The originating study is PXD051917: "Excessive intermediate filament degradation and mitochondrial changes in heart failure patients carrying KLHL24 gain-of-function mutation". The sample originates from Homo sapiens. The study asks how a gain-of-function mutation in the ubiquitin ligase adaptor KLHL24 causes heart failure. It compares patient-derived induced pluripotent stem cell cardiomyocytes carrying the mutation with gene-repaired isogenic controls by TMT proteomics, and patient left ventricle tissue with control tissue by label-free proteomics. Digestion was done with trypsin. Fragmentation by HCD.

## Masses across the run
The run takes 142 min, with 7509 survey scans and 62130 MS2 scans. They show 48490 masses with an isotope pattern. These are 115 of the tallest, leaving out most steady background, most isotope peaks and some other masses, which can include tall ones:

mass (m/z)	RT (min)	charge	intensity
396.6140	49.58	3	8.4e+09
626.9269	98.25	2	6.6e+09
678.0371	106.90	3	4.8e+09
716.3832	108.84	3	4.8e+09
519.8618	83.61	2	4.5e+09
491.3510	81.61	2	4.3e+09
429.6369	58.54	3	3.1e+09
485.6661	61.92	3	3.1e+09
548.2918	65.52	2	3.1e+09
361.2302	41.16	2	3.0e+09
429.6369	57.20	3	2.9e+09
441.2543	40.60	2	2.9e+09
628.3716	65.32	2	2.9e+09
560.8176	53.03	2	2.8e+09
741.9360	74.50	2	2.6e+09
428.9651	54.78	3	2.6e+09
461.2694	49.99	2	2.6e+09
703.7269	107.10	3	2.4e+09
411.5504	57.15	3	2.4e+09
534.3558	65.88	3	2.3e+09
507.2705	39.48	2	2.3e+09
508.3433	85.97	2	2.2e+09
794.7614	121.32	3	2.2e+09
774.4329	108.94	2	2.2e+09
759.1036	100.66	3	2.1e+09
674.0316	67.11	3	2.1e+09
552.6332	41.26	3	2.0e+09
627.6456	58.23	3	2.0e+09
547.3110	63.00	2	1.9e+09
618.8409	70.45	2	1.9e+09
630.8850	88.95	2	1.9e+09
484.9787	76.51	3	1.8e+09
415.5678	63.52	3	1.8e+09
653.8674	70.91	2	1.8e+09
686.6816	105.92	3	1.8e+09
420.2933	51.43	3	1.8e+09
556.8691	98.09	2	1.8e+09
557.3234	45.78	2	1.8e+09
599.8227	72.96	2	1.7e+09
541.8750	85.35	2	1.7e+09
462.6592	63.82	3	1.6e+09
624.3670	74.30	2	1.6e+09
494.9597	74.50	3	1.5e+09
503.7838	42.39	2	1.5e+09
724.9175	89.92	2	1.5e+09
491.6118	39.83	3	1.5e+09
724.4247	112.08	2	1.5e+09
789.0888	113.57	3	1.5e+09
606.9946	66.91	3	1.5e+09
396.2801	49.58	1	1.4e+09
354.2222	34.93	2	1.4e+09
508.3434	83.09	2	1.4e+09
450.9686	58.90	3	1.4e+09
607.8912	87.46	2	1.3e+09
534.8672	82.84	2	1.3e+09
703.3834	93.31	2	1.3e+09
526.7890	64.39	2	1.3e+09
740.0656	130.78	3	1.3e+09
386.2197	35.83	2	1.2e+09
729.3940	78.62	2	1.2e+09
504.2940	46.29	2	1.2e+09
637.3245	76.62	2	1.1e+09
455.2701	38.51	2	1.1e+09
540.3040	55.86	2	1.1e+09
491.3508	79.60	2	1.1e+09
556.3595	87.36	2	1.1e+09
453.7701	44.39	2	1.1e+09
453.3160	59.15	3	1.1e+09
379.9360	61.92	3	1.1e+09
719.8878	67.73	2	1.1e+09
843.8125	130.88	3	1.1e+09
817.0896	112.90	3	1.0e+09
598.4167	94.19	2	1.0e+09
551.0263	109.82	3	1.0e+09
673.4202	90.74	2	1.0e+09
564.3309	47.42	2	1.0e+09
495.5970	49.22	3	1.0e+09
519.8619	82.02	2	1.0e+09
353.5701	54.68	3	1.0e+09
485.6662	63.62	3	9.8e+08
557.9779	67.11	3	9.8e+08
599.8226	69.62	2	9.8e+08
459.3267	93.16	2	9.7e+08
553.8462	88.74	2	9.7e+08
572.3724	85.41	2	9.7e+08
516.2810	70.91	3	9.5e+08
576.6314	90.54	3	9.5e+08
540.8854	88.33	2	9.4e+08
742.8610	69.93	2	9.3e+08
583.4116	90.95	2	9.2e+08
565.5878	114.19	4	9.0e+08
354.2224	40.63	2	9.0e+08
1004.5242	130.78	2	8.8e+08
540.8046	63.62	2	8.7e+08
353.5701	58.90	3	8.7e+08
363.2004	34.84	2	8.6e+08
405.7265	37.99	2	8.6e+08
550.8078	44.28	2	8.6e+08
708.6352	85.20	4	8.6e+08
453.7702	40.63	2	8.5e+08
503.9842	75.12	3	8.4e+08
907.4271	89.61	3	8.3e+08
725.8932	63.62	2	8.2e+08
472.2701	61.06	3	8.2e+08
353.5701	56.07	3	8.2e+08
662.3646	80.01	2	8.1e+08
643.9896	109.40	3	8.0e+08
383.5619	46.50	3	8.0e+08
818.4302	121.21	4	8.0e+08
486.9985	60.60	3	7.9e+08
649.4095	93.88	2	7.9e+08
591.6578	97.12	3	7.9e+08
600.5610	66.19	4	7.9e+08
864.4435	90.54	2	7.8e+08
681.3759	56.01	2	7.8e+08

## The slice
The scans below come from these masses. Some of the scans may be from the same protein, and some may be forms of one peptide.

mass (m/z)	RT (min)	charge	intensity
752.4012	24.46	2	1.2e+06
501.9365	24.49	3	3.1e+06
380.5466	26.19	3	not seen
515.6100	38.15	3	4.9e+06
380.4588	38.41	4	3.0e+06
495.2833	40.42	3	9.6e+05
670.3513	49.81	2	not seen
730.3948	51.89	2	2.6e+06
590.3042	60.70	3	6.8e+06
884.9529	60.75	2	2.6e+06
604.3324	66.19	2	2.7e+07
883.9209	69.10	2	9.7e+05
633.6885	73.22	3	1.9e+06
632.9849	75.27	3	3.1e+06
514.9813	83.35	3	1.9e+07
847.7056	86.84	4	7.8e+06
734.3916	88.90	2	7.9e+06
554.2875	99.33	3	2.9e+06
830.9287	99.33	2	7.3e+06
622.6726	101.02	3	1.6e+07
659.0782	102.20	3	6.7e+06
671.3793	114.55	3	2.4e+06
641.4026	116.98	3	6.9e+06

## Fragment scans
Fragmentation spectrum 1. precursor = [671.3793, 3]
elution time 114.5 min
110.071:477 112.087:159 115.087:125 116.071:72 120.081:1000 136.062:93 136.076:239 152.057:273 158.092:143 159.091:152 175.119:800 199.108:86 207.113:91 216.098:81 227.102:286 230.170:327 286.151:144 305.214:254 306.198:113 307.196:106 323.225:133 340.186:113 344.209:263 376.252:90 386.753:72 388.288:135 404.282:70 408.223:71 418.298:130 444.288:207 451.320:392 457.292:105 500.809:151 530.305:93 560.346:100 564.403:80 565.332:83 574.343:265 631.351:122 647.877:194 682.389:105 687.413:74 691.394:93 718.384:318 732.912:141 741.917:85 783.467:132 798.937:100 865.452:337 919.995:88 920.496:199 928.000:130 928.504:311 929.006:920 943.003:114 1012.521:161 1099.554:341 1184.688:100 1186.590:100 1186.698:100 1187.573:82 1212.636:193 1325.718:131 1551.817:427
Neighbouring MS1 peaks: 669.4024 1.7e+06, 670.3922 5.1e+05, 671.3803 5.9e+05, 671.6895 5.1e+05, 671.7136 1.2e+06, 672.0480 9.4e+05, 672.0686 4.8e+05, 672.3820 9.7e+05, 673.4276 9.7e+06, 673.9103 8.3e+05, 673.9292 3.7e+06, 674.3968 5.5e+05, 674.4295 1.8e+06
Peptide candidates: {"[TMTpro]-RPEILSFFSTNLQR": "confident"}
Source protein: Integrator complex subunit 1 (INTS1, Q8N201)
Assigned peaks:
- 175.119: y1 +R
- 530.305: y4 +NLQ
- 631.351: y5 +T
- 718.384: y6 +S
- 865.452: y7 +F
- 1012.521: y8 +F
- 1099.554: y9 +S
- 1212.636: y10 +L
- 1325.718: y11 +I
- 1551.817: y13 +PE
- 687.413: b3 +[TMTpro]-RPE
- 344.209: b3^2
- 457.292: b5^2 +IL
- 500.809: b6^2 +S
- 574.343: b7^2 +F
- 647.877: b8^2 +F
- 691.394: b9^2 +S
- 741.917: b10^2 +T
- 798.937: b11^2 +N
- 158.092: y1-NH3
- 286.151: y2-NH3
- 783.467: b4-NH3
- 565.332: b7-H2O^2
- 682.389: b9-H2O^2
- 732.912: b10-H2O^2
- 199.108: int(PE-CO)
- 216.098: int(TN)
- 227.102: int(PE)
- 340.186: int(PEI)
- 112.087: imm R-NH3
- 120.081: imm F
- 305.214: intact tag

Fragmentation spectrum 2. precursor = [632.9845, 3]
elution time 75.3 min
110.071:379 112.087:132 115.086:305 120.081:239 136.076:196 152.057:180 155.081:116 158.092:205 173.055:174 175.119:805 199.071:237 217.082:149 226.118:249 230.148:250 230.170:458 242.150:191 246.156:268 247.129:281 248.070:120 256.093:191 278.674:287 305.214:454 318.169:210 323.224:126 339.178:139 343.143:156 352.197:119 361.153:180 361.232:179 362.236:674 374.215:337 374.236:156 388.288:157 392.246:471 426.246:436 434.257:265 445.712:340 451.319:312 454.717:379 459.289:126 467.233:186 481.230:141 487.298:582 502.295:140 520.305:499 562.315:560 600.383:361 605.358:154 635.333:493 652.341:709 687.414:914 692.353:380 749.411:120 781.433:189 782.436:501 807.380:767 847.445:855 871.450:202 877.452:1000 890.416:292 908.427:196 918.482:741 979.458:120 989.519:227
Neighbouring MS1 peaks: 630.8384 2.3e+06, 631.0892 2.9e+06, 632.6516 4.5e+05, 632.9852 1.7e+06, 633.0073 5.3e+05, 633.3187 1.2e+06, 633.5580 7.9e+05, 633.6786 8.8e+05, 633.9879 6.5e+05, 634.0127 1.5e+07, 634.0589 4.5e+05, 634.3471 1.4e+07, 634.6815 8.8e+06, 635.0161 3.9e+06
Peptide candidates: {"[TMTpro]-SQDGDTAAC[Carbamidomethyl]SLIQAR": "confident"}
Source protein: Integrator complex subunit 1 (INTS1, Q8N201)
Assigned peaks:
- 175.119: y1 +R
- 246.156: y2 +A
- 374.215: y3 +Q
- 487.298: y4 +I
- 600.383: y5 +L
- 687.414: y6 +S
- 847.445: y7 +C[Carbamidomethyl]
- 918.482: y8 +A
- 989.519: y9 +A
- 392.246: b1 +[TMTpro]-S
- 520.305: b2 +Q
- 635.333: b3 +D
- 692.353: b4 +G
- 807.380: b5 +D
- 908.427: b6 +T
- 979.458: b7 +A
- 158.092: y1-NH3
- 502.295: b2-H2O
- 890.416: b6-H2O
- 173.055: int(DG)
- 199.071: int(DT-H2O)
- 217.082: int(DT)
- 242.150: int(IQ)
- 248.070: int(C[Carbamidomethyl]S)
- 343.143: int(C[Carbamidomethyl]SL-H2O)
- 361.153: int(C[Carbamidomethyl]SL)
- 112.087: imm R-NH3
- 305.214: intact tag

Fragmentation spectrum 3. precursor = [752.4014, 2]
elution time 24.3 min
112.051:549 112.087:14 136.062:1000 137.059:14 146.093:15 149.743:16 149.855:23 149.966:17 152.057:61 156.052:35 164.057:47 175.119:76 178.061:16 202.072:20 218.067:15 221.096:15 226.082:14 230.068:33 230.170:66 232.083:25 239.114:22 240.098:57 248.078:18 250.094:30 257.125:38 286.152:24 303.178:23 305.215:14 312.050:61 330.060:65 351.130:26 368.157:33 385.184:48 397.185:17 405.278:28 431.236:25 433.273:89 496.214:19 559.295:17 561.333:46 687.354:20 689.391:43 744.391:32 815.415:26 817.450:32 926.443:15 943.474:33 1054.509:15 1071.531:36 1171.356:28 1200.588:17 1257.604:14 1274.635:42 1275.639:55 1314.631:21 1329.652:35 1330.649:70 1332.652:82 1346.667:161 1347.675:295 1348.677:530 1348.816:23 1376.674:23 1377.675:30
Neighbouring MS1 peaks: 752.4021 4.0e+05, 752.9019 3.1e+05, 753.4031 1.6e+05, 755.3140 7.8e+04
Peptide candidates: {"[TMTpro]-QQQQQQQQR": "probable"}
Source protein: Phostensin (PPP1R18, Q6NYC8) (or a close relative)
Assigned peaks:
- 175.119: y1 +R
- 303.178: y2 +Q
- 431.236: y3 +Q
- 559.295: y4 +Q
- 687.354: y5 +Q
- 815.415: y6 +Q
- 943.474: y7 +Q
- 1071.531: y8 +Q
- 433.273: b1 +[TMTpro]-Q
- 561.333: b2 +Q
- 689.391: b3 +Q
- 817.450: b4 +Q
- 286.152: y2-NH3
- 926.443: y7-NH3
- 1054.509: y8-NH3
- 405.278: a1
- 112.087: imm R-NH3
- 305.215: intact tag

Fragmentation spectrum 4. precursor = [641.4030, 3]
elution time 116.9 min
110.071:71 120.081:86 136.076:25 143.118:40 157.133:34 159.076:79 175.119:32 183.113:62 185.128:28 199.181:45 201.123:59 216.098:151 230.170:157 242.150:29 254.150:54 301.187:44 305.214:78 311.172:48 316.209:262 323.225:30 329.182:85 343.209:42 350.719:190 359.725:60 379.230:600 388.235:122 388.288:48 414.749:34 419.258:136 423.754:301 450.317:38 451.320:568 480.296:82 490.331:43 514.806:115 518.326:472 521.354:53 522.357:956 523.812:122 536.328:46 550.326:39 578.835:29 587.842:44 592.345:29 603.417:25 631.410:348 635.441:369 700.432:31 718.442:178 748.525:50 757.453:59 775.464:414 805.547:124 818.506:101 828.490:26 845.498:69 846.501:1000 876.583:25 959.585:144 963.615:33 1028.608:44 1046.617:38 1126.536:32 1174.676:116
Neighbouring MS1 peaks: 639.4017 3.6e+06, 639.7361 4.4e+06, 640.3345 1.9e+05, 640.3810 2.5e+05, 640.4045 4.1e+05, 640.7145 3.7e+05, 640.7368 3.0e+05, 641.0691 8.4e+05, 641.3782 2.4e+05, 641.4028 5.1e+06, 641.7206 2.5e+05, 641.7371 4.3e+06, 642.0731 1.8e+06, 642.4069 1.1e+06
Peptide candidates: {"[TMTpro]-NVLSGAISAGLIAK[TMTpro]": "confident"}
Source protein: Transcription elongation factor A protein 3 (TCEA3, O75764)
Assigned peaks:
- 451.320: y1 +K[TMTpro]
- 522.357: y2 +A
- 635.441: y3 +I
- 748.525: y4 +L
- 805.547: y5 +G
- 876.583: y6 +A
- 963.615: y7 +S
- 419.258: b1 +[TMTpro]-N
- 518.326: b2 +V
- 631.410: b3 +L
- 718.442: b4 +S
- 775.464: b5 +G
- 846.501: b6 +A
- 959.585: b7 +I
- 1046.617: b8 +S
- 1174.676: b10 +AG
- 700.432: b4-H2O
- 757.453: b5-H2O
- 828.490: b6-H2O
- 1028.608: b8-H2O
- 490.331: a2
- 603.417: a3
- 818.506: a6
- 157.133: int(AI-CO)
- 159.076: int(SA)
- 183.113: int(LS-H2O)
- 185.128: int(AI)
- 201.123: int(LS)
- 216.098: int(SGA)
- 242.150: int(GAI)
- 329.182: int(LSGA)
- 305.214: intact tag

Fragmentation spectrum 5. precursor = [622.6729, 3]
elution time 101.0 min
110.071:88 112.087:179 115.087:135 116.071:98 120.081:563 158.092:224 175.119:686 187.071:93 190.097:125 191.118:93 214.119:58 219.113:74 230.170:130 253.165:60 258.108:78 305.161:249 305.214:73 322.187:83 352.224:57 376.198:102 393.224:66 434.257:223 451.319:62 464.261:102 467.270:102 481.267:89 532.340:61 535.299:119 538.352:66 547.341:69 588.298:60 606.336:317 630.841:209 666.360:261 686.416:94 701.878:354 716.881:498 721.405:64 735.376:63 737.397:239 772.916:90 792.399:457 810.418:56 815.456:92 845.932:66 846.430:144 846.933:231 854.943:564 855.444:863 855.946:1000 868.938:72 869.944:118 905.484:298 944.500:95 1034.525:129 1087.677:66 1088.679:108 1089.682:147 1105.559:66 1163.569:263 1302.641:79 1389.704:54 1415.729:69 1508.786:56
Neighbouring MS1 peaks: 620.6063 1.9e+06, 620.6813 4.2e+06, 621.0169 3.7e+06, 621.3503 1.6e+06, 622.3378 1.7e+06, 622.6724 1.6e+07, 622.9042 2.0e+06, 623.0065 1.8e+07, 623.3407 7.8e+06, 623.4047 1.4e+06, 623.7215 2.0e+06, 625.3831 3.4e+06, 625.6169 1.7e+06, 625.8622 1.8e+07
Peptide candidates: {"[TMTpro]-ELREELGEAAAAFR": "confident"}
Source protein: U8 snoRNA-decapping enzyme (NUDT16, Q96DE0)
Assigned peaks:
- 175.119: y1 +R
- 322.187: y2 +F
- 393.224: y3 +A
- 464.261: y4 +A
- 535.299: y5 +A
- 606.336: y6 +A
- 735.376: y7 +E
- 792.399: y8 +G
- 905.484: y9 +L
- 1034.525: y10 +E
- 1163.569: y11 +E
- 716.881: y13^2 +LR
- 434.257: b1 +[TMTpro]-E
- 547.341: b2 +L
- 352.224: b3^2 +R
- 481.267: b5^2 +EE
- 630.841: b8^2 +LGE
- 666.360: b9^2 +A
- 701.878: b10^2 +A
- 737.397: b11^2 +A
- 772.916: b12^2 +A
- 158.092: y1-NH3
- 305.161: y2-NH3
- 376.198: y3-NH3
- 1302.641: y12-NH3
- 1415.729: y13-NH3
- 686.416: b3-NH3
- 815.456: b4-NH3
- 944.500: b5-NH3
- 187.071: int(GE)
- 191.118: int(AF-CO)
- 214.119: int(AAA)
- 219.113: int(AF)
- 258.108: int(GEA)
- 112.087: imm R-NH3
- 120.081: imm F
- 305.214: intact tag

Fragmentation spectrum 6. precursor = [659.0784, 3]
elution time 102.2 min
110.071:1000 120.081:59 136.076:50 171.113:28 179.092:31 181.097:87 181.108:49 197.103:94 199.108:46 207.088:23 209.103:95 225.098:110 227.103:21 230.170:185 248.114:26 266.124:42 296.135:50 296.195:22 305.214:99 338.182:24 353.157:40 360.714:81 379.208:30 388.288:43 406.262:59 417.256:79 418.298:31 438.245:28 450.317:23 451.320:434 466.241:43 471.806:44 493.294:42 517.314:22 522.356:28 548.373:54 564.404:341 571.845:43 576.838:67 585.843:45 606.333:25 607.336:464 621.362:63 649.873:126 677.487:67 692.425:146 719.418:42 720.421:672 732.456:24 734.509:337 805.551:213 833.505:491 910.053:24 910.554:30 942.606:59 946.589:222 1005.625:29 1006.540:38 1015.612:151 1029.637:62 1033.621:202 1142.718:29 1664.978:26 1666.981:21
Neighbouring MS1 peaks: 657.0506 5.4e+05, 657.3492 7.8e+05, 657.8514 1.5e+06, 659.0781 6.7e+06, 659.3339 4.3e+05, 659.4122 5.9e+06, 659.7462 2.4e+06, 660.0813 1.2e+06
Peptide candidates: {"[TMTpro]-TSNLLLSHAGILK[TMTpro]": "confident"}
Source protein: Cyclin-dependent kinase 11A (CDK11A, Q9UQ88) (or a close relative)
Assigned peaks:
- 451.320: y1 +K[TMTpro]
- 564.404: y2 +L
- 677.487: y3 +I
- 734.509: y4 +G
- 805.551: y5 +A
- 942.606: y6 +H
- 471.806: y6^2
- 1029.637: y7 +S
- 1142.718: y8 +L
- 406.262: b1 +[TMTpro]-T
- 493.294: b2 +S
- 607.336: b3 +N
- 720.421: b4 +L
- 833.505: b5 +L
- 946.589: b6 +L
- 1033.621: b7 +S
- 585.843: b8^2 +H
- 621.362: b9^2 +A
- 649.873: b10^2 +G
- 1015.612: b7-H2O
- 576.838: b8-H2O^2
- 692.425: a4
- 1005.625: a7
- 171.113: int(GI)
- 181.108: int(HA-CO)
- 197.103: int(SH-CO)
- 207.088: int(SH-H2O)
- 209.103: int(HA)
- 225.098: int(SH)
- 266.124: int(HAG)
- 296.135: int(SHA)
- 338.182: int(LSH)
- 353.157: int(SHAG)
- 379.208: int(HAGI)
- 110.071: imm H
- 305.214: intact tag

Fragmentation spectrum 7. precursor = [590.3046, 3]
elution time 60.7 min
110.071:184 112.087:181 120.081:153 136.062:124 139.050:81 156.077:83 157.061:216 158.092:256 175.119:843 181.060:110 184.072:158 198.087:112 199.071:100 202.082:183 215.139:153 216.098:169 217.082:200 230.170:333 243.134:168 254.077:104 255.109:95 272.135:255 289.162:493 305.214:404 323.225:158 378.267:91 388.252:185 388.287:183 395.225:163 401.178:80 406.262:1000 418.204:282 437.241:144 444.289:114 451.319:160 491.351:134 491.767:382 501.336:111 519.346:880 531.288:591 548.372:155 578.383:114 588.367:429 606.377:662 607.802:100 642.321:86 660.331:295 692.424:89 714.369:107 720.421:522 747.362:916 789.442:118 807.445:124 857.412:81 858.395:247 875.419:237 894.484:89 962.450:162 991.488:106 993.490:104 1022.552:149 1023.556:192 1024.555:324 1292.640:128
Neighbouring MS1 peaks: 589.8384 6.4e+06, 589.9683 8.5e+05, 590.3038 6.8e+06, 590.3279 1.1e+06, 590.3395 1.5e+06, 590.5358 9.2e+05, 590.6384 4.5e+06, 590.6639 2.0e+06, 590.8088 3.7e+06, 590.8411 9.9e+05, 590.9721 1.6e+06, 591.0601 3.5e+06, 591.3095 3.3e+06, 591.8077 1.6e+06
Peptide candidates: {"[TMTpro]-TLSNSSQSELENR": "confident"}
Source protein: Golgin subfamily A member 5 (GOLGA5, Q8TBA6)
Assigned peaks:
- 175.119: y1 +R
- 289.162: y2 +N
- 418.204: y3 +E
- 531.288: y4 +L
- 660.331: y5 +E
- 747.362: y6 +S
- 875.419: y7 +Q
- 962.450: y8 +S
- 406.262: b1 +[TMTpro]-T
- 519.346: b2 +L
- 606.377: b3 +S
- 720.421: b4 +N
- 807.445: b5 +S
- 894.484: b6 +S
- 1022.552: b7 +Q
- 158.092: y1-NH3
- 272.135: y2-NH3
- 401.178: y3-NH3
- 642.321: y5-H2O
- 857.412: y7-H2O
- 858.395: y7-NH3
- 501.336: b2-H2O
- 588.367: b3-H2O
- 789.442: b5-H2O
- 378.267: a1
- 491.351: a2
- 578.383: a3
- 692.424: a4
- 184.072: int(SN-H2O)
- 198.087: int(SQ-H2O)
- 199.071: int(SE-H2O)
- 202.082: int(SN)
- 215.139: int(EL-CO)
- 216.098: int(SQ)
- 217.082: int(SE)
- 243.134: int(EL)
- 112.087: imm R-NH3
- 305.214: intact tag

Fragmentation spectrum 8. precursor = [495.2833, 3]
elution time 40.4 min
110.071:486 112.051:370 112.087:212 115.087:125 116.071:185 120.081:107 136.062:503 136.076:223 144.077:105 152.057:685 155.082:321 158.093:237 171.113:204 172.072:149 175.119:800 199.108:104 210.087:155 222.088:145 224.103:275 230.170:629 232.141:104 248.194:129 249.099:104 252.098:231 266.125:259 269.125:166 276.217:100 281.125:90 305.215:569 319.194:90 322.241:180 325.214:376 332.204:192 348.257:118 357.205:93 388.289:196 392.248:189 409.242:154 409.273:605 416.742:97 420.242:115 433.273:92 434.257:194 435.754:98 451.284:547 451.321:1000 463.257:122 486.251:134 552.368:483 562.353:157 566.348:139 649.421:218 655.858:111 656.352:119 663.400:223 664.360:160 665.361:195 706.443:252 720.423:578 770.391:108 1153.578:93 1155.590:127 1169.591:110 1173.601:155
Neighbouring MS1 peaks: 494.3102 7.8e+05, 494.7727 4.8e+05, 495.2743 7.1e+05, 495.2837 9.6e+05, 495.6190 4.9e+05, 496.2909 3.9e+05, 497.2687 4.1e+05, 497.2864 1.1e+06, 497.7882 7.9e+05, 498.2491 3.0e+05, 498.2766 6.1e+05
Peptide candidates: {"[TMTpro]-EAAAMGPTK[TMTpro]": "unlikely"}
Source protein: Ribosomal protein S6 kinase delta-1 (RPS6KC1, Q96S38), if the peptide is right
Assigned peaks:
- 451.321: y1 +K[TMTpro]
- 552.368: y2 +T
- 649.421: y3 +P
- 325.214: y3^2
- 706.443: y4 +G
- 434.257: b1 +[TMTpro]-E
- 305.215: intact tag

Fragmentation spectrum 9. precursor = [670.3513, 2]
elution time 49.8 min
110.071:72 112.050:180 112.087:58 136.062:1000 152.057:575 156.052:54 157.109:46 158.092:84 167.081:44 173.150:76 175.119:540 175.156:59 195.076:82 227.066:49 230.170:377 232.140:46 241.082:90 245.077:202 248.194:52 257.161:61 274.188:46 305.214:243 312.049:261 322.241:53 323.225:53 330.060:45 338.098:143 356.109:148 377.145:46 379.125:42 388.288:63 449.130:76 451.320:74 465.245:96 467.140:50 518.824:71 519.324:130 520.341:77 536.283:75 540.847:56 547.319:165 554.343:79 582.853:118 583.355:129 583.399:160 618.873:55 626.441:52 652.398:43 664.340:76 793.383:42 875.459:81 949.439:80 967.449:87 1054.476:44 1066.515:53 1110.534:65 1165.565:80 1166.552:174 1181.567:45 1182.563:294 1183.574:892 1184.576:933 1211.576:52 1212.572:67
Peptide candidates: {"[TMTpro]-C[Carbamidomethyl]AQESSVVR": "confident"}
Source protein: Tissue-type plasminogen activator (PLAT, P00750)
Assigned peaks:
- 175.119: y1 +R
- 274.188: y2 +V
- 547.319: y5 +SSV
- 875.459: y8 +AQE
- 465.245: b1 +[TMTpro]-C[Carbamidomethyl]
- 536.283: b2 +A
- 664.340: b3 +Q
- 793.383: b4 +E
- 967.449: b6 +SS
- 1066.515: b7 +V
- 157.109: y1-H2O
- 158.092: y1-NH3
- 257.161: y2-NH3
- 949.439: b6-H2O
- 112.087: imm R-NH3
- 305.214: intact tag

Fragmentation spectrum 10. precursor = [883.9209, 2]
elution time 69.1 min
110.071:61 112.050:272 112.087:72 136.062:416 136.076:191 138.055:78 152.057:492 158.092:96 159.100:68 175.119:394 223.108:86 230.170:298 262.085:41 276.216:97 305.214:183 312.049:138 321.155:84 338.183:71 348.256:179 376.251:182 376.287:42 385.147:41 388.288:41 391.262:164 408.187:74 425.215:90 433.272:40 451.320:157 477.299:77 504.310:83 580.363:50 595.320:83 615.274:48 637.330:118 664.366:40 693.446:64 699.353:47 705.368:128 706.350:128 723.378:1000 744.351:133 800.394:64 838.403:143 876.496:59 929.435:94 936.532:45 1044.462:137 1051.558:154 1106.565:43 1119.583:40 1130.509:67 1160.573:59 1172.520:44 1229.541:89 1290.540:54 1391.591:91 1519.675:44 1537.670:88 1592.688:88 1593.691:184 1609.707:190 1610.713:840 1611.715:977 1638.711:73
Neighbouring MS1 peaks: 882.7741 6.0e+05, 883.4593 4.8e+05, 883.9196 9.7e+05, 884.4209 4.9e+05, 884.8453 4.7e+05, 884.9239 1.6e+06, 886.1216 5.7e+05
Peptide candidates: {"[TMTpro]-ATC[Carbamidomethyl]YEDQGISYR": "confident"}
Source protein: Tissue-type plasminogen activator (PLAT, P00750)
Assigned peaks:
- 175.119: y1 +R
- 338.183: y2 +Y
- 425.215: y3 +S
- 595.320: y5 +GI
- 723.378: y6 +Q
- 838.403: y7 +D
- 1130.509: y9 +YE
- 1290.540: y10 +C[Carbamidomethyl]
- 1391.591: y11 +T
- 376.251: b1 +[TMTpro]-A
- 477.299: b2 +T
- 637.330: b3 +C[Carbamidomethyl]
- 800.394: b4 +Y
- 929.435: b5 +E
- 1044.462: b6 +D
- 1172.520: b7 +Q
- 1229.541: b8 +G
- 158.092: y1-NH3
- 321.155: y2-NH3
- 408.187: y3-NH3
- 705.368: y6-H2O
- 706.350: y6-NH3
- 348.256: a1
- 112.087: imm R-NH3
- 136.076: imm Y
- 305.214: intact tag

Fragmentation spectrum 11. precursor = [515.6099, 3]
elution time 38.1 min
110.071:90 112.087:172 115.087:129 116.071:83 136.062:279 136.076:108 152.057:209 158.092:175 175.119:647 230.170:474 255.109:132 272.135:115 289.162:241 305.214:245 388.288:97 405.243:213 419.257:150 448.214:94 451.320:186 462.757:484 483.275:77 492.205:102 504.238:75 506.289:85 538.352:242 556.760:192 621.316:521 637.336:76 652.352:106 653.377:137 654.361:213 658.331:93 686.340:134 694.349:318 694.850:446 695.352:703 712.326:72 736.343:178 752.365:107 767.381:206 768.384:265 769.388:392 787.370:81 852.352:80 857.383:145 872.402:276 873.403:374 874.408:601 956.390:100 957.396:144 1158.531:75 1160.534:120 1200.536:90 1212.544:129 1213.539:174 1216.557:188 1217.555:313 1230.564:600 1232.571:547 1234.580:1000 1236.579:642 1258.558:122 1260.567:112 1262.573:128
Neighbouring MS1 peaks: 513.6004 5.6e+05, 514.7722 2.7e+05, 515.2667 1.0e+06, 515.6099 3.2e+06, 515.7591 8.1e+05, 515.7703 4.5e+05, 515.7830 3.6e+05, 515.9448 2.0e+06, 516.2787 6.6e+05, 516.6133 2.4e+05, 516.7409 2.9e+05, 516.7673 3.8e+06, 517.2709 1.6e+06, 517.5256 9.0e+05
Peptide candidates: {"[TMTpro]-NSDDRDSK[TMTpro]": "confident"}
Source protein: Cyclin-dependent kinase 11A (CDK11A, Q9UQ88) (or a close relative)
Assigned peaks:
- 451.320: y1 +K[TMTpro]
- 538.352: y2 +S
- 653.377: y3 +D
- 405.243: y4^2 +R
- 462.757: y5^2 +D
- 419.257: b1 +[TMTpro]-N
- 506.289: b2 +S
- 621.316: b3 +D
- 736.343: b4 +D
- 504.238: b6^2 +RD
- 112.087: imm R-NH3
- 305.214: intact tag

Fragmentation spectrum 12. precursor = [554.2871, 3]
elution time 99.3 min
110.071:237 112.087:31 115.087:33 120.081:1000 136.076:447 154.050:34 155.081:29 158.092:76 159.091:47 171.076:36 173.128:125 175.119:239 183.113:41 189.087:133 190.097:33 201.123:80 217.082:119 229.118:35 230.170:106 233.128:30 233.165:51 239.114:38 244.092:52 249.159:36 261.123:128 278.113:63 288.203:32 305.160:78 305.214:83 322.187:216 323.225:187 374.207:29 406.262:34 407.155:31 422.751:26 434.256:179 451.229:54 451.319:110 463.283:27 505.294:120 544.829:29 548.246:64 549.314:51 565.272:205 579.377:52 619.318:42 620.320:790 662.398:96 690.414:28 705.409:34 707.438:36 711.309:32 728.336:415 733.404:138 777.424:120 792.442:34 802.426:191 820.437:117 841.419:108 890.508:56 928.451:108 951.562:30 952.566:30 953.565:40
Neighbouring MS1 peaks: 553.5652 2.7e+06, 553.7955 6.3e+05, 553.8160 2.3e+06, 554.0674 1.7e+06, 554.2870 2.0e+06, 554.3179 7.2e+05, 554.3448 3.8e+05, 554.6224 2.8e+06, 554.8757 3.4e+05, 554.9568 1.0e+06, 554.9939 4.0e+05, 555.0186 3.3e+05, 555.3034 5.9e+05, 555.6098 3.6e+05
Peptide candidates: {"[TMTpro]-EADLSLYNEFR": "confident"}
Source protein: Rab-3A-interacting protein (RAB3IP, Q96QF0)
Assigned peaks:
- 175.119: y1 +R
- 322.187: y2 +F
- 451.229: y3 +E
- 565.272: y4 +N
- 728.336: y5 +Y
- 841.419: y6 +L
- 928.451: y7 +S
- 434.256: b1 +[TMTpro]-E
- 505.294: b2 +A
- 620.320: b3 +D
- 733.404: b4 +L
- 820.437: b5 +S
- 158.092: y1-NH3
- 305.160: y2-NH3
- 548.246: y4-NH3
- 711.309: y5-NH3
- 802.426: b5-H2O
- 406.262: a1
- 705.409: a4
- 792.442: a5
- 173.128: int(LS-CO)
- 183.113: int(LS-H2O)
- 201.123: int(LS)
- 229.118: int(DL)
- 244.092: int(NE)
- 278.113: int(YN)
- 407.155: int(YNE)
- 112.087: imm R-NH3
- 120.081: imm F
- 136.076: imm Y
- 305.214: intact tag

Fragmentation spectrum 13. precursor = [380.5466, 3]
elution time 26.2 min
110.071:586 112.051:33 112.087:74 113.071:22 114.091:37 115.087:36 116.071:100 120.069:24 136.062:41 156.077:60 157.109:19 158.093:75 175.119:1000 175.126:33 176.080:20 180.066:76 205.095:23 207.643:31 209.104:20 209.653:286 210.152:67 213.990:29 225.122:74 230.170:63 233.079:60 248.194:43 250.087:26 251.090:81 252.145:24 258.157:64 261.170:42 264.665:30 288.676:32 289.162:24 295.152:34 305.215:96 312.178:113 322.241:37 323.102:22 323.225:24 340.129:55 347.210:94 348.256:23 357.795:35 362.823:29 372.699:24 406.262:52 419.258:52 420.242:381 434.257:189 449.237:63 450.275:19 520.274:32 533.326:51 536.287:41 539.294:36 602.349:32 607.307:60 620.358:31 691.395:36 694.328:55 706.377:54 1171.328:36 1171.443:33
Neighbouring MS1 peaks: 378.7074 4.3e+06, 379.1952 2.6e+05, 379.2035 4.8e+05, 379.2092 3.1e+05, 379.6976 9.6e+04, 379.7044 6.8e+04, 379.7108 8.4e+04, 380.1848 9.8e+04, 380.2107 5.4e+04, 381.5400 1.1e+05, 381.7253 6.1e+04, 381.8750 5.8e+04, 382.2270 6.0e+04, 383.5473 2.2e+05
Peptide candidates: {"[TMTpro]-EVSAHHR": "confident"}
Source protein: Cyclin-dependent kinase 11A (CDK11A, Q9UQ88) (or a close relative)
Assigned peaks:
- 175.119: y1 +R
- 312.178: y2 +H
- 449.237: y3 +H
- 225.122: y3^2
- 520.274: y4 +A
- 607.307: y5 +S
- 706.377: y6 +V
- 434.257: b1 +[TMTpro]-E
- 533.326: b2 +V
- 620.358: b3 +S
- 691.395: b4 +A
- 157.109: y1-H2O
- 158.093: y1-NH3
- 295.152: y2-NH3
- 602.349: b3-H2O
- 406.262: a1
- 209.104: int(AH)
- 110.071: imm H
- 112.087: imm R-NH3
- 305.215: intact tag

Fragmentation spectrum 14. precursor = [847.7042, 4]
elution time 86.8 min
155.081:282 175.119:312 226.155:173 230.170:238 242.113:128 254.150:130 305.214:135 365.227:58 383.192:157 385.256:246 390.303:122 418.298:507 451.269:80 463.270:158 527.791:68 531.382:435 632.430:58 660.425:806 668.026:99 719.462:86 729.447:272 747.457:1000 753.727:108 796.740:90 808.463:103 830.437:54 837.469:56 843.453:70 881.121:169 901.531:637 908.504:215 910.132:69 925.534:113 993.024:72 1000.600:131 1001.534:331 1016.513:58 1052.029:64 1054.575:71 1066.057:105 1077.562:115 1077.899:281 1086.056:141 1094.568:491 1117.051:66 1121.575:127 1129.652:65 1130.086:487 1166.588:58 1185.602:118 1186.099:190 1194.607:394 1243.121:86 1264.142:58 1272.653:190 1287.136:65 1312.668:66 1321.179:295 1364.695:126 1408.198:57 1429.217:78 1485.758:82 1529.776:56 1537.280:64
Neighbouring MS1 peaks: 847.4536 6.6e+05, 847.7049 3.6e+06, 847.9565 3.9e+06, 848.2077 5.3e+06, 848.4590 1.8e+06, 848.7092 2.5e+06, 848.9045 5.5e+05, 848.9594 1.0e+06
Peptide candidates: {"[TMTpro]-LLESPGVEAGEGEAEK[TMTpro]EEAGAQGRPLR": "confident"}
Source protein: Phostensin (PPP1R18, Q6NYC8)
Assigned peaks:
- 175.119: y1 +R
- 385.256: y3 +PL
- 925.534: y9
- 463.270: y9^2
- 1054.575: y10 +E
- 527.791: y10^2
- 808.463: y12^2 +K[TMTpro]E
- 908.504: y14^2 +AE
- 1001.534: y16^2 +GE
- 668.026: y16^3
- 1066.057: y17^2 +E
- 1094.568: y18^2 +G
- 1130.086: y19^2 +A
- 753.727: y19^3
- 1194.607: y20^2 +E
- 796.740: y20^3
- 1272.653: y22^2 +GV
- 1321.179: y23^2 +P
- 881.121: y23^3
- 1364.695: y24^2 +S
- 910.132: y24^3
- 1429.217: y25^2 +E
- 1485.758: y26^2 +L
- 418.298: b1 +[TMTpro]-L
- 531.382: b2 +L
- 660.425: b3 +E
- 747.457: b4 +S
- 901.531: b6 +PG
- 1000.600: b7 +V
- 1129.652: b8 +E
- 837.469: y8-NH3
- 1166.588: y11-NH3
- 993.024: y16-NH3^2
- 1086.056: y18-NH3^2
- 1121.575: y19-NH3^2
- 1185.602: y20-H2O^2
- 1186.099: y20-NH3^2
- 1264.142: y22-NH3^2
- 1312.668: y23-NH3^2
- 729.447: b4-H2O
- 390.303: a1
- 632.430: a3
- 719.462: a4
- 843.453: prec-NH3^4
- 155.081: int(PG)
- 242.113: int(SPG)
- 254.150: int(PGV)
- 383.192: int(PGVE)
- 305.214: intact tag

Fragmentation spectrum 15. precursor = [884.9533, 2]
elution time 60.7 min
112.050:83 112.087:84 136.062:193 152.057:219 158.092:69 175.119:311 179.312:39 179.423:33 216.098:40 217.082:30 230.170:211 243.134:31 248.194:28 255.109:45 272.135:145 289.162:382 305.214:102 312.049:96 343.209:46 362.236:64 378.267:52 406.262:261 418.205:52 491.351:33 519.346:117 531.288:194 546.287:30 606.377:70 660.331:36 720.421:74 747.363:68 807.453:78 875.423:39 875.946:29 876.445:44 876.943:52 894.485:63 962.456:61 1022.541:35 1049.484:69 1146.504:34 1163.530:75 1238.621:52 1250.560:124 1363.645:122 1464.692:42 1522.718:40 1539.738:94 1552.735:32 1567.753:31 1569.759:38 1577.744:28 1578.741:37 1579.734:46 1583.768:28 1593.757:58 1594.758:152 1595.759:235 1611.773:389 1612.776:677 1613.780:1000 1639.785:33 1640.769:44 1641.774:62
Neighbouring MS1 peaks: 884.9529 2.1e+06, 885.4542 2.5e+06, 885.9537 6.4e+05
Same neutral mass as scan 7, in a different charge state and at about the same time. Shared peaks include that scan's y1, y2, y3, y4, y5, y6, y7 and y8.
Peptide candidates: {"[TMTpro]-TLSNSSQSELENR": "confident"}
Source protein: Golgin subfamily A member 5 (GOLGA5, Q8TBA6)
Assigned peaks:
- 175.119: y1 +R
- 289.162: y2 +N
- 418.205: y3 +E
- 531.288: y4 +L
- 660.331: y5 +E
- 747.363: y6 +S
- 875.423: y7 +Q
- 962.456: y8 +S
- 1049.484: y9 +S
- 1163.530: y10 +N
- 1250.560: y11 +S
- 1363.645: y12 +L
- 406.262: b1 +[TMTpro]-T
- 519.346: b2 +L
- 606.377: b3 +S
- 720.421: b4 +N
- 807.453: b5 +S
- 894.485: b6 +S
- 1022.541: b7 +Q
- 1238.621: b9 +SE
- 158.092: y1-NH3
- 272.135: y2-NH3
- 1146.504: y10-NH3
- 378.267: a1
- 491.351: a2
- 875.946: prec-H2O^2
- 876.445: prec-NH3^2
- 112.087: imm R-NH3
- 305.214: intact tag
- 876.943: prec-NH3^2+i

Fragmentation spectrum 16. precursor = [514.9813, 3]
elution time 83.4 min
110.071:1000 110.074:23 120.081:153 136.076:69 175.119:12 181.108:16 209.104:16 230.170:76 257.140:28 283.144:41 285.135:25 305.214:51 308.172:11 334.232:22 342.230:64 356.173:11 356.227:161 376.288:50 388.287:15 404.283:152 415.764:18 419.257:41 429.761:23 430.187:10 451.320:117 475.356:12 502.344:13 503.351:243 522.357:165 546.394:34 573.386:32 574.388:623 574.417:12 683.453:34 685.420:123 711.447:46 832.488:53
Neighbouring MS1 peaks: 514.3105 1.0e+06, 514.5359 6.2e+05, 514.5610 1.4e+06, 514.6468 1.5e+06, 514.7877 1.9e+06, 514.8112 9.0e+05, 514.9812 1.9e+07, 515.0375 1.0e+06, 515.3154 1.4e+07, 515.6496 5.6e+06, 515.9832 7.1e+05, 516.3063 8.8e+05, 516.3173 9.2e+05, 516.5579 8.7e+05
Peptide candidates: {"[TMTpro]-VVAHFYAK[TMTpro]": "confident"}
Source protein: U8 snoRNA-decapping enzyme (NUDT16, Q96DE0)
Assigned peaks:
- 451.320: y1 +K[TMTpro]
- 522.357: y2 +A
- 685.420: y3 +Y
- 832.488: y4 +F
- 404.283: b1 +[TMTpro]-V
- 503.351: b2 +V
- 574.388: b3 +A
- 711.447: b4 +H
- 356.227: b4^2
- 429.761: b5^2 +F
- 376.288: a1
- 475.356: a2
- 546.394: a3
- 683.453: a4
- 181.108: int(AH-CO)
- 209.104: int(AH)
- 257.140: int(HF-CO)
- 285.135: int(HF)
- 308.172: int(VAH)
- 356.173: int(AHF)
- 110.071: imm H
- 120.081: imm F
- 136.076: imm Y
- 305.214: intact tag

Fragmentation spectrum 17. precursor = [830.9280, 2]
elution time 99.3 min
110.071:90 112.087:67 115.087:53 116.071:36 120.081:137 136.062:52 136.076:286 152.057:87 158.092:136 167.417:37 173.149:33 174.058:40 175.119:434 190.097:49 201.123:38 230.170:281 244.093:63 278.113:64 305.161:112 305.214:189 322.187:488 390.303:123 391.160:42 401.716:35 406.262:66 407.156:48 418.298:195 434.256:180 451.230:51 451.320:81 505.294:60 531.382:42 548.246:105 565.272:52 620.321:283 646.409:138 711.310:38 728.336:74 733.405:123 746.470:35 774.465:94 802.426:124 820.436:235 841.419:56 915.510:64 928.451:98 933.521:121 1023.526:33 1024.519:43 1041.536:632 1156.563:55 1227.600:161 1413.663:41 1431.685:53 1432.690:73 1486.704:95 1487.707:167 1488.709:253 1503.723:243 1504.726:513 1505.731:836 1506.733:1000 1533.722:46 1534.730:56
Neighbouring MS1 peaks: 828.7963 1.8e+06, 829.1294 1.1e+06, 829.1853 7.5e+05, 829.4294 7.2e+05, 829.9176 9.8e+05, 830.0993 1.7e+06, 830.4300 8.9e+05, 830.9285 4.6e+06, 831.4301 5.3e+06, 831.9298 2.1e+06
Same neutral mass as scan 12, at another charge and at about the same time. Shared peaks include that scan's b5, y1, y2, y3, y4, y5, y6 and y7.
Peptide candidates: {"[TMTpro]-EADLSLYNEFR": "confident"}
Source protein: Rab-3A-interacting protein (RAB3IP, Q96QF0)
Assigned peaks:
- 175.119: y1 +R
- 322.187: y2 +F
- 451.230: y3 +E
- 565.272: y4 +N
- 728.336: y5 +Y
- 841.419: y6 +L
- 928.451: y7 +S
- 1041.536: y8 +L
- 1156.563: y9 +D
- 1227.600: y10 +A
- 434.256: b1 +[TMTpro]-E
- 505.294: b2 +A
- 620.321: b3 +D
- 733.405: b4 +L
- 820.436: b5 +S
- 933.521: b6 +L
- 158.092: y1-NH3
- 305.161: y2-NH3
- 548.246: y4-NH3
- 711.310: y5-NH3
- 1023.526: y8-H2O
- 1024.519: y8-NH3
- 802.426: b5-H2O
- 915.510: b6-H2O
- 406.262: a1
- 201.123: int(LS)
- 244.093: int(NE)
- 278.113: int(YN)
- 391.160: int(NEF)
- 407.156: int(YNE)
- 112.087: imm R-NH3
- 120.081: imm F
- 136.076: imm Y
- 305.214: intact tag

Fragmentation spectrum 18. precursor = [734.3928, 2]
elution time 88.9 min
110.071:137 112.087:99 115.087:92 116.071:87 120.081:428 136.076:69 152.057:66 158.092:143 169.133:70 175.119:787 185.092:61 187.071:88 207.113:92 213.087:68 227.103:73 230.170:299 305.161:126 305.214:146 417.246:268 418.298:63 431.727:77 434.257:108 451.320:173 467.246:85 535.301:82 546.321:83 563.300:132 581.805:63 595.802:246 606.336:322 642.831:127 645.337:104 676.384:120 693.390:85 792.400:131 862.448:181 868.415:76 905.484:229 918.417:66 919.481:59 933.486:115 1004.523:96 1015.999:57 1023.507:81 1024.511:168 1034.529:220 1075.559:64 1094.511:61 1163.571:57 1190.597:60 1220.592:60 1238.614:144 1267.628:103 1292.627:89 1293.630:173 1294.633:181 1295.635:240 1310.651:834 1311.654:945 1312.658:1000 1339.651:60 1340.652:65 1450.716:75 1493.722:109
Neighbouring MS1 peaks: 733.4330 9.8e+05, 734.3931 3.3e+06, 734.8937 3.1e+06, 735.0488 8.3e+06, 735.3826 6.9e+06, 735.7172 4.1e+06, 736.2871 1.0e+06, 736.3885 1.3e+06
Against scan 5, the neutral mass is about 398.23 Da lighter. Recurring here: that scan's b1, y1, y5, y6, y8, y9 and y10.
Peptide candidates: {"[TMTpro]-EELGEAAAAFR": "confident"}
Source protein: U8 snoRNA-decapping enzyme (NUDT16, Q96DE0)
Assigned peaks:
- 175.119: y1 +R
- 535.301: y5
- 606.336: y6 +A
- 792.400: y8 +GE
- 905.484: y9 +L
- 1034.529: y10 +E
- 434.257: b1 +[TMTpro]-E
- 563.300: b2 +E
- 676.384: b3 +L
- 862.448: b5 +GE
- 933.486: b6 +A
- 1004.523: b7 +A
- 1075.559: b8 +A
- 158.092: y1-NH3
- 305.161: y2-NH3
- 112.087: imm R-NH3
- 120.081: imm F
- 305.214: intact tag
Apparently also in the isolation window: [TMTpro]-GPSFPEPLREEQDLER/3 at m/z 735.05, with y3 417.246, b3 546.321, b4 693.390, y7 918.417, b6 919.481

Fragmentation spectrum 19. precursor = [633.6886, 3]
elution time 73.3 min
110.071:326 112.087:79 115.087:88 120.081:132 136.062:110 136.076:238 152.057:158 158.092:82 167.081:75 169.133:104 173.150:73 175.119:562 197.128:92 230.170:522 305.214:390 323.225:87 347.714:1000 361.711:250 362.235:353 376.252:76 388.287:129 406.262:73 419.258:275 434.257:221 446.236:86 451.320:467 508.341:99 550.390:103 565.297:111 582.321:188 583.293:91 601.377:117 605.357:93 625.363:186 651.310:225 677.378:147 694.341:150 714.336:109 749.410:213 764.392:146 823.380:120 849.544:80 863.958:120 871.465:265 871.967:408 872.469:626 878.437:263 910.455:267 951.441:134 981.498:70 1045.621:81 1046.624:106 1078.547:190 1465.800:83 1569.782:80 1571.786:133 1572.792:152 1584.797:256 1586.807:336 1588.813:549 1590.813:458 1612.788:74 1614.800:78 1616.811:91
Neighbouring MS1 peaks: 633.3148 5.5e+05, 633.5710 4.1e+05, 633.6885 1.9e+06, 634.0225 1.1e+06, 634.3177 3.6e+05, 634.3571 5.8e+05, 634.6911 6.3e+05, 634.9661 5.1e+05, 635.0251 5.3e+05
Peptide candidates: {"[TMTpro]-EMEEQVEIK[TMTpro]R": "probable"}
Source protein: Ecotropic viral integration site 5 protein homolog (EVI5, O60447)
Assigned peaks:
- 175.119: y1 +R
- 849.544: y4 +EIK[TMTpro]
- 1465.800: y9
- 434.257: b1 +[TMTpro]-E
- 565.297: b2 +M
- 694.341: b3 +E
- 823.380: b4 +E
- 951.441: b5 +Q
- 158.092: y1-NH3
- 406.262: a1
- 112.087: imm R-NH3
- 305.214: intact tag

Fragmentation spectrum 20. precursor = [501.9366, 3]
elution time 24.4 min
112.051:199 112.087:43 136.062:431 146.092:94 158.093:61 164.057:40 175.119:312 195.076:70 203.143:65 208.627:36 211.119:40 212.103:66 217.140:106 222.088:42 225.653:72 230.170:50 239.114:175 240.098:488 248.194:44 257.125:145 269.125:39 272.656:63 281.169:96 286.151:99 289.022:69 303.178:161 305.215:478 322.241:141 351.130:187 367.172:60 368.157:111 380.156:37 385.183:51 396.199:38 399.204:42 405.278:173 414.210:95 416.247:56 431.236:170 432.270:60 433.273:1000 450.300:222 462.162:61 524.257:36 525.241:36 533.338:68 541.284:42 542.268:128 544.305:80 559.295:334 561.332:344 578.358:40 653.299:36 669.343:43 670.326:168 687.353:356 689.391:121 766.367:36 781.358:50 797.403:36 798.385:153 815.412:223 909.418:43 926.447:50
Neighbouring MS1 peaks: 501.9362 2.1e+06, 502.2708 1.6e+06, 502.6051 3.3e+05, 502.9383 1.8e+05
Same neutral mass as scan 3, at another charge and at about the same time. Shared peaks include scan 3's b2, b3, y1, y2, y3, y4, y5 and y6.
Peptide candidates: {"[TMTpro]-QQQQQQQQR": "confident"}
Source protein: Phostensin (PPP1R18, Q6NYC8) (or a close relative)
Assigned peaks:
- 175.119: y1 +R
- 303.178: y2 +Q
- 431.236: y3 +Q
- 559.295: y4 +Q
- 687.353: y5 +Q
- 815.412: y6 +Q
- 433.273: b1 +[TMTpro]-Q
- 561.332: b2 +Q
- 689.391: b3 +Q
- 158.093: y1-NH3
- 286.151: y2-NH3
- 414.210: y3-NH3
- 541.284: y4-H2O
- 542.268: y4-NH3
- 670.326: y5-NH3
- 798.385: y6-NH3
- 926.447: y7-NH3
- 544.305: b2-NH3
- 405.278: a1
- 533.338: a2
- 257.125: int(QQ)
- 385.183: int(QQQ)
- 112.087: imm R-NH3
- 305.215: intact tag

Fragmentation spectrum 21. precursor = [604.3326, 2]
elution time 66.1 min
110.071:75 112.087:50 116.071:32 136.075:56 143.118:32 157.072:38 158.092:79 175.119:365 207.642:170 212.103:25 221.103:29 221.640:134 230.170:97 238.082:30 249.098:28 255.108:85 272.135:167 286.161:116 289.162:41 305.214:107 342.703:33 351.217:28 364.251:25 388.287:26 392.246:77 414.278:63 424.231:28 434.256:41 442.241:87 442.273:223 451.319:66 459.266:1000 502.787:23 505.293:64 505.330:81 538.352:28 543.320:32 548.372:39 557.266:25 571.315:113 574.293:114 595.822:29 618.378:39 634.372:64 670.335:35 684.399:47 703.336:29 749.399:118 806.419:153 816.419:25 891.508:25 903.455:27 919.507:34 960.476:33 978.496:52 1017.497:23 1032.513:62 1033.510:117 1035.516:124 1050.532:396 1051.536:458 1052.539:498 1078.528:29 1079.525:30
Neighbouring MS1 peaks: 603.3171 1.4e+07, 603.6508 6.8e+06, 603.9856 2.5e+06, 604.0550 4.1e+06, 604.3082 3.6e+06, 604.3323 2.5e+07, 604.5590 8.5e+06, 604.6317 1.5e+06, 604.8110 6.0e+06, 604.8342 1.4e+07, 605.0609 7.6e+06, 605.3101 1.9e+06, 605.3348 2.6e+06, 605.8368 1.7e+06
Peptide candidates: {"[TMTpro]-SLEDGLNR": "confident"}
Source protein: U8 snoRNA-decapping enzyme (NUDT16, Q96DE0) (or a close relative)
Assigned peaks:
- 175.119: y1 +R
- 289.162: y2 +N
- 459.266: y4 +GL
- 574.293: y5 +D
- 703.336: y6 +E
- 816.419: y7 +L
- 392.246: b1 +[TMTpro]-S
- 505.330: b2 +L
- 634.372: b3 +E
- 749.399: b4 +D
- 806.419: b5 +G
- 919.507: b6 +L
- 158.092: y1-NH3
- 272.135: y2-NH3
- 442.241: y4-NH3
- 557.266: y5-NH3
- 364.251: a1
- 891.508: a6
- 595.822: prec-NH3^2
- 112.087: imm R-NH3
- 305.214: intact tag

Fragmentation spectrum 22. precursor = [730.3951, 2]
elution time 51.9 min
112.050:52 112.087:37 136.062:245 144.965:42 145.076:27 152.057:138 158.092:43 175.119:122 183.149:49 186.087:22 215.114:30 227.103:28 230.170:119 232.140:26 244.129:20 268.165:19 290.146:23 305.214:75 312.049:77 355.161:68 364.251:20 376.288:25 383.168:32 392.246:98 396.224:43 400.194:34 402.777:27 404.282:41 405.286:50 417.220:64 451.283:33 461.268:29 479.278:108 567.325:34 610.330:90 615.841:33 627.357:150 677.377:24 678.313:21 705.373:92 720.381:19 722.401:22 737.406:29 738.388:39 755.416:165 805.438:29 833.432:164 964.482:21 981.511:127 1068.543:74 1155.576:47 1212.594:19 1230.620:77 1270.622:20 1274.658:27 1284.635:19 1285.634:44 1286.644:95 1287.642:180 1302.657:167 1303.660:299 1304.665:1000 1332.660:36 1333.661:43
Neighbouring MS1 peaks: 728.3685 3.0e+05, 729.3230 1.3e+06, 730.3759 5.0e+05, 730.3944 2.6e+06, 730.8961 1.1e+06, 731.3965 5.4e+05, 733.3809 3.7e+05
Peptide candidates: {"[TMTpro]-SSPEQPIGQGR": "confident"}
Source protein: Integrator complex subunit 1 (INTS1, Q8N201)
Assigned peaks:
- 175.119: y1 +R
- 232.140: y2 +G
- 417.220: y4 +GQ
- 627.357: y6 +PI
- 755.416: y7 +Q
- 981.511: y9 +PE
- 1068.543: y10 +S
- 392.246: b1 +[TMTpro]-S
- 479.278: b2 +S
- 705.373: b4 +PE
- 833.432: b5 +Q
- 158.092: y1-NH3
- 215.114: y2-NH3
- 400.194: y4-NH3
- 610.330: y6-NH3
- 738.388: y7-NH3
- 964.482: y9-NH3
- 461.268: b2-H2O
- 364.251: a1
- 451.283: a2
- 677.377: a4
- 805.438: a5
- 268.165: int(PIG)
- 355.161: int(PEQ)
- 396.224: int(QPIG)
- 112.087: imm R-NH3
- 305.214: intact tag

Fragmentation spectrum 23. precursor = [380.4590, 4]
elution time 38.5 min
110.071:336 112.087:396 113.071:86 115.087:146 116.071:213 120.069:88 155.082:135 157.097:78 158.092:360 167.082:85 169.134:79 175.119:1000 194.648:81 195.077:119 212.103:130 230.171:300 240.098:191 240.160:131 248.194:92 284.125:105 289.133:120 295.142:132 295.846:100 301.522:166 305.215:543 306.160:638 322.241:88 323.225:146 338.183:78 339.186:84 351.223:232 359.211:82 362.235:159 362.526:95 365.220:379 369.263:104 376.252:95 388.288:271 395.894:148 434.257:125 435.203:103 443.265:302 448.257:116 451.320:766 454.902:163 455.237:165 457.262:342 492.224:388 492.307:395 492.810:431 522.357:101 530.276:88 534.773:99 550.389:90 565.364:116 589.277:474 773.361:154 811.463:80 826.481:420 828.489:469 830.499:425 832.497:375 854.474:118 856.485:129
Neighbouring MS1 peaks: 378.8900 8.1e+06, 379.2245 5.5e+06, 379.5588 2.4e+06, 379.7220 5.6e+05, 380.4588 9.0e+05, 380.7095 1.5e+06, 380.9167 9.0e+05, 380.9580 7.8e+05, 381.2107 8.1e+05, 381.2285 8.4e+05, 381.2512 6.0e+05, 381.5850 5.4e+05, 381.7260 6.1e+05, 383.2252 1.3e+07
Peptide candidates: {"[TMTpro]-ERRPSPGEMR": "confident"}
Source protein: Phostensin (PPP1R18, Q6NYC8)
Assigned peaks:
- 175.119: y1 +R
- 306.160: y2 +M
- 435.203: y3 +E
- 492.224: y4 +G
- 589.277: y5 +P
- 295.142: y5^2
- 773.361: y7 +PS
- 362.526: y9^3 +RR
- 434.257: b1 +[TMTpro]-E
- 158.092: y1-NH3
- 289.133: y2-NH3
- 534.773: y9-NH3^2
- 365.220: b3-NH3^2
- 826.481: b4-NH3
- 457.262: b5-NH3^2
- 284.125: int(PGE)
- 112.087: imm R-NH3
- 305.215: intact tag

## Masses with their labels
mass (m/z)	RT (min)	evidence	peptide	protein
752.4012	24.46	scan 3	[TMTpro]-QQQQQQQQR	PPP1R18 (or a close relative)
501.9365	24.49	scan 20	[TMTpro]-QQQQQQQQR	PPP1R18 (or a close relative)
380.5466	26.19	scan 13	[TMTpro]-EVSAHHR	CDK11A (or a close relative)
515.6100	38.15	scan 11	[TMTpro]-NSDDRDSK[TMTpro]	CDK11A (or a close relative)
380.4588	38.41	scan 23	[TMTpro]-ERRPSPGEMR	PPP1R18
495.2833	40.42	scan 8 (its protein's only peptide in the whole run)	[TMTpro]-EAAAMGPTK[TMTpro] (only a guess)	RPS6KC1, if the peptide is right (rests on one peptide)
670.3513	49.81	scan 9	[TMTpro]-C[Carbamidomethyl]AQESSVVR	PLAT
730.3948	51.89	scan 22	[TMTpro]-SSPEQPIGQGR	INTS1
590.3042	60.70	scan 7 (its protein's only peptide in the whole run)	[TMTpro]-TLSNSSQSELENR	GOLGA5 (rests on one peptide)
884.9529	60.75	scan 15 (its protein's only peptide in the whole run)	[TMTpro]-TLSNSSQSELENR	GOLGA5 (rests on one peptide)
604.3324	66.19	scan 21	[TMTpro]-SLEDGLNR	NUDT16 (or a close relative)
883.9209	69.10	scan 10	[TMTpro]-ATC[Carbamidomethyl]YEDQGISYR	PLAT
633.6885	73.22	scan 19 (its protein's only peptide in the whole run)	[TMTpro]-EMEEQVEIK[TMTpro]R	EVI5 (rests on one peptide)
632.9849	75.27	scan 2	[TMTpro]-SQDGDTAAC[Carbamidomethyl]SLIQAR	INTS1
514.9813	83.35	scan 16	[TMTpro]-VVAHFYAK[TMTpro]	NUDT16
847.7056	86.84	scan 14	[TMTpro]-LLESPGVEAGEGEAEK[TMTpro]EEAGAQGRPLR	PPP1R18
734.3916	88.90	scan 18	[TMTpro]-EELGEAAAAFR	NUDT16
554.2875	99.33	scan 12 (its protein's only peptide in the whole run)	[TMTpro]-EADLSLYNEFR	RAB3IP (rests on one peptide)
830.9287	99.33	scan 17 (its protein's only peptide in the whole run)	[TMTpro]-EADLSLYNEFR	RAB3IP (rests on one peptide)
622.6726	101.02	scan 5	[TMTpro]-ELREELGEAAAAFR	NUDT16
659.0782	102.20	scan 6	[TMTpro]-TSNLLLSHAGILK[TMTpro]	CDK11A (or a close relative)
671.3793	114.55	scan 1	[TMTpro]-RPEILSFFSTNLQR	INTS1
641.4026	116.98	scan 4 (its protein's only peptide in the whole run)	[TMTpro]-NVLSGAISAGLIAK[TMTpro]	TCEA3 (rests on one peptide)

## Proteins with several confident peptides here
- Scans 1, 2 and 22: 3 peptides of Integrator complex subunit 1 (INTS1, Q8N201). These scans cover residues 1326-1336, 1747-1761 and 2077-2090 of its 2190 residues.
- Scans 3, 14, 20 and 23: 3 peptides of Phostensin (PPP1R18, Q6NYC8). These scans cover residues 96-104, 121-130 and 365-391 of its 613 residues. 1 of the peptides could also come from a close relative.
- Scans 5, 16, 18 and 21: 4 peptides of U8 snoRNA-decapping enzyme (NUDT16, Q96DE0). These scans cover residues 68-89 and 106-113 of its 195 residues. 1 of the peptides could also come from a close relative.
- Scans 6, 11 and 13: 3 peptides of Cyclin-dependent kinase 11A (CDK11A, Q9UQ88). These scans cover residues 37-44, 198-204 and 553-565 of its 783 residues. Each could also come from a close relative.
- Scans 9 and 10: 2 peptides of Tissue-type plasminogen activator (PLAT, P00750). These scans cover residues 125-136 and 419-427 of its 562 residues.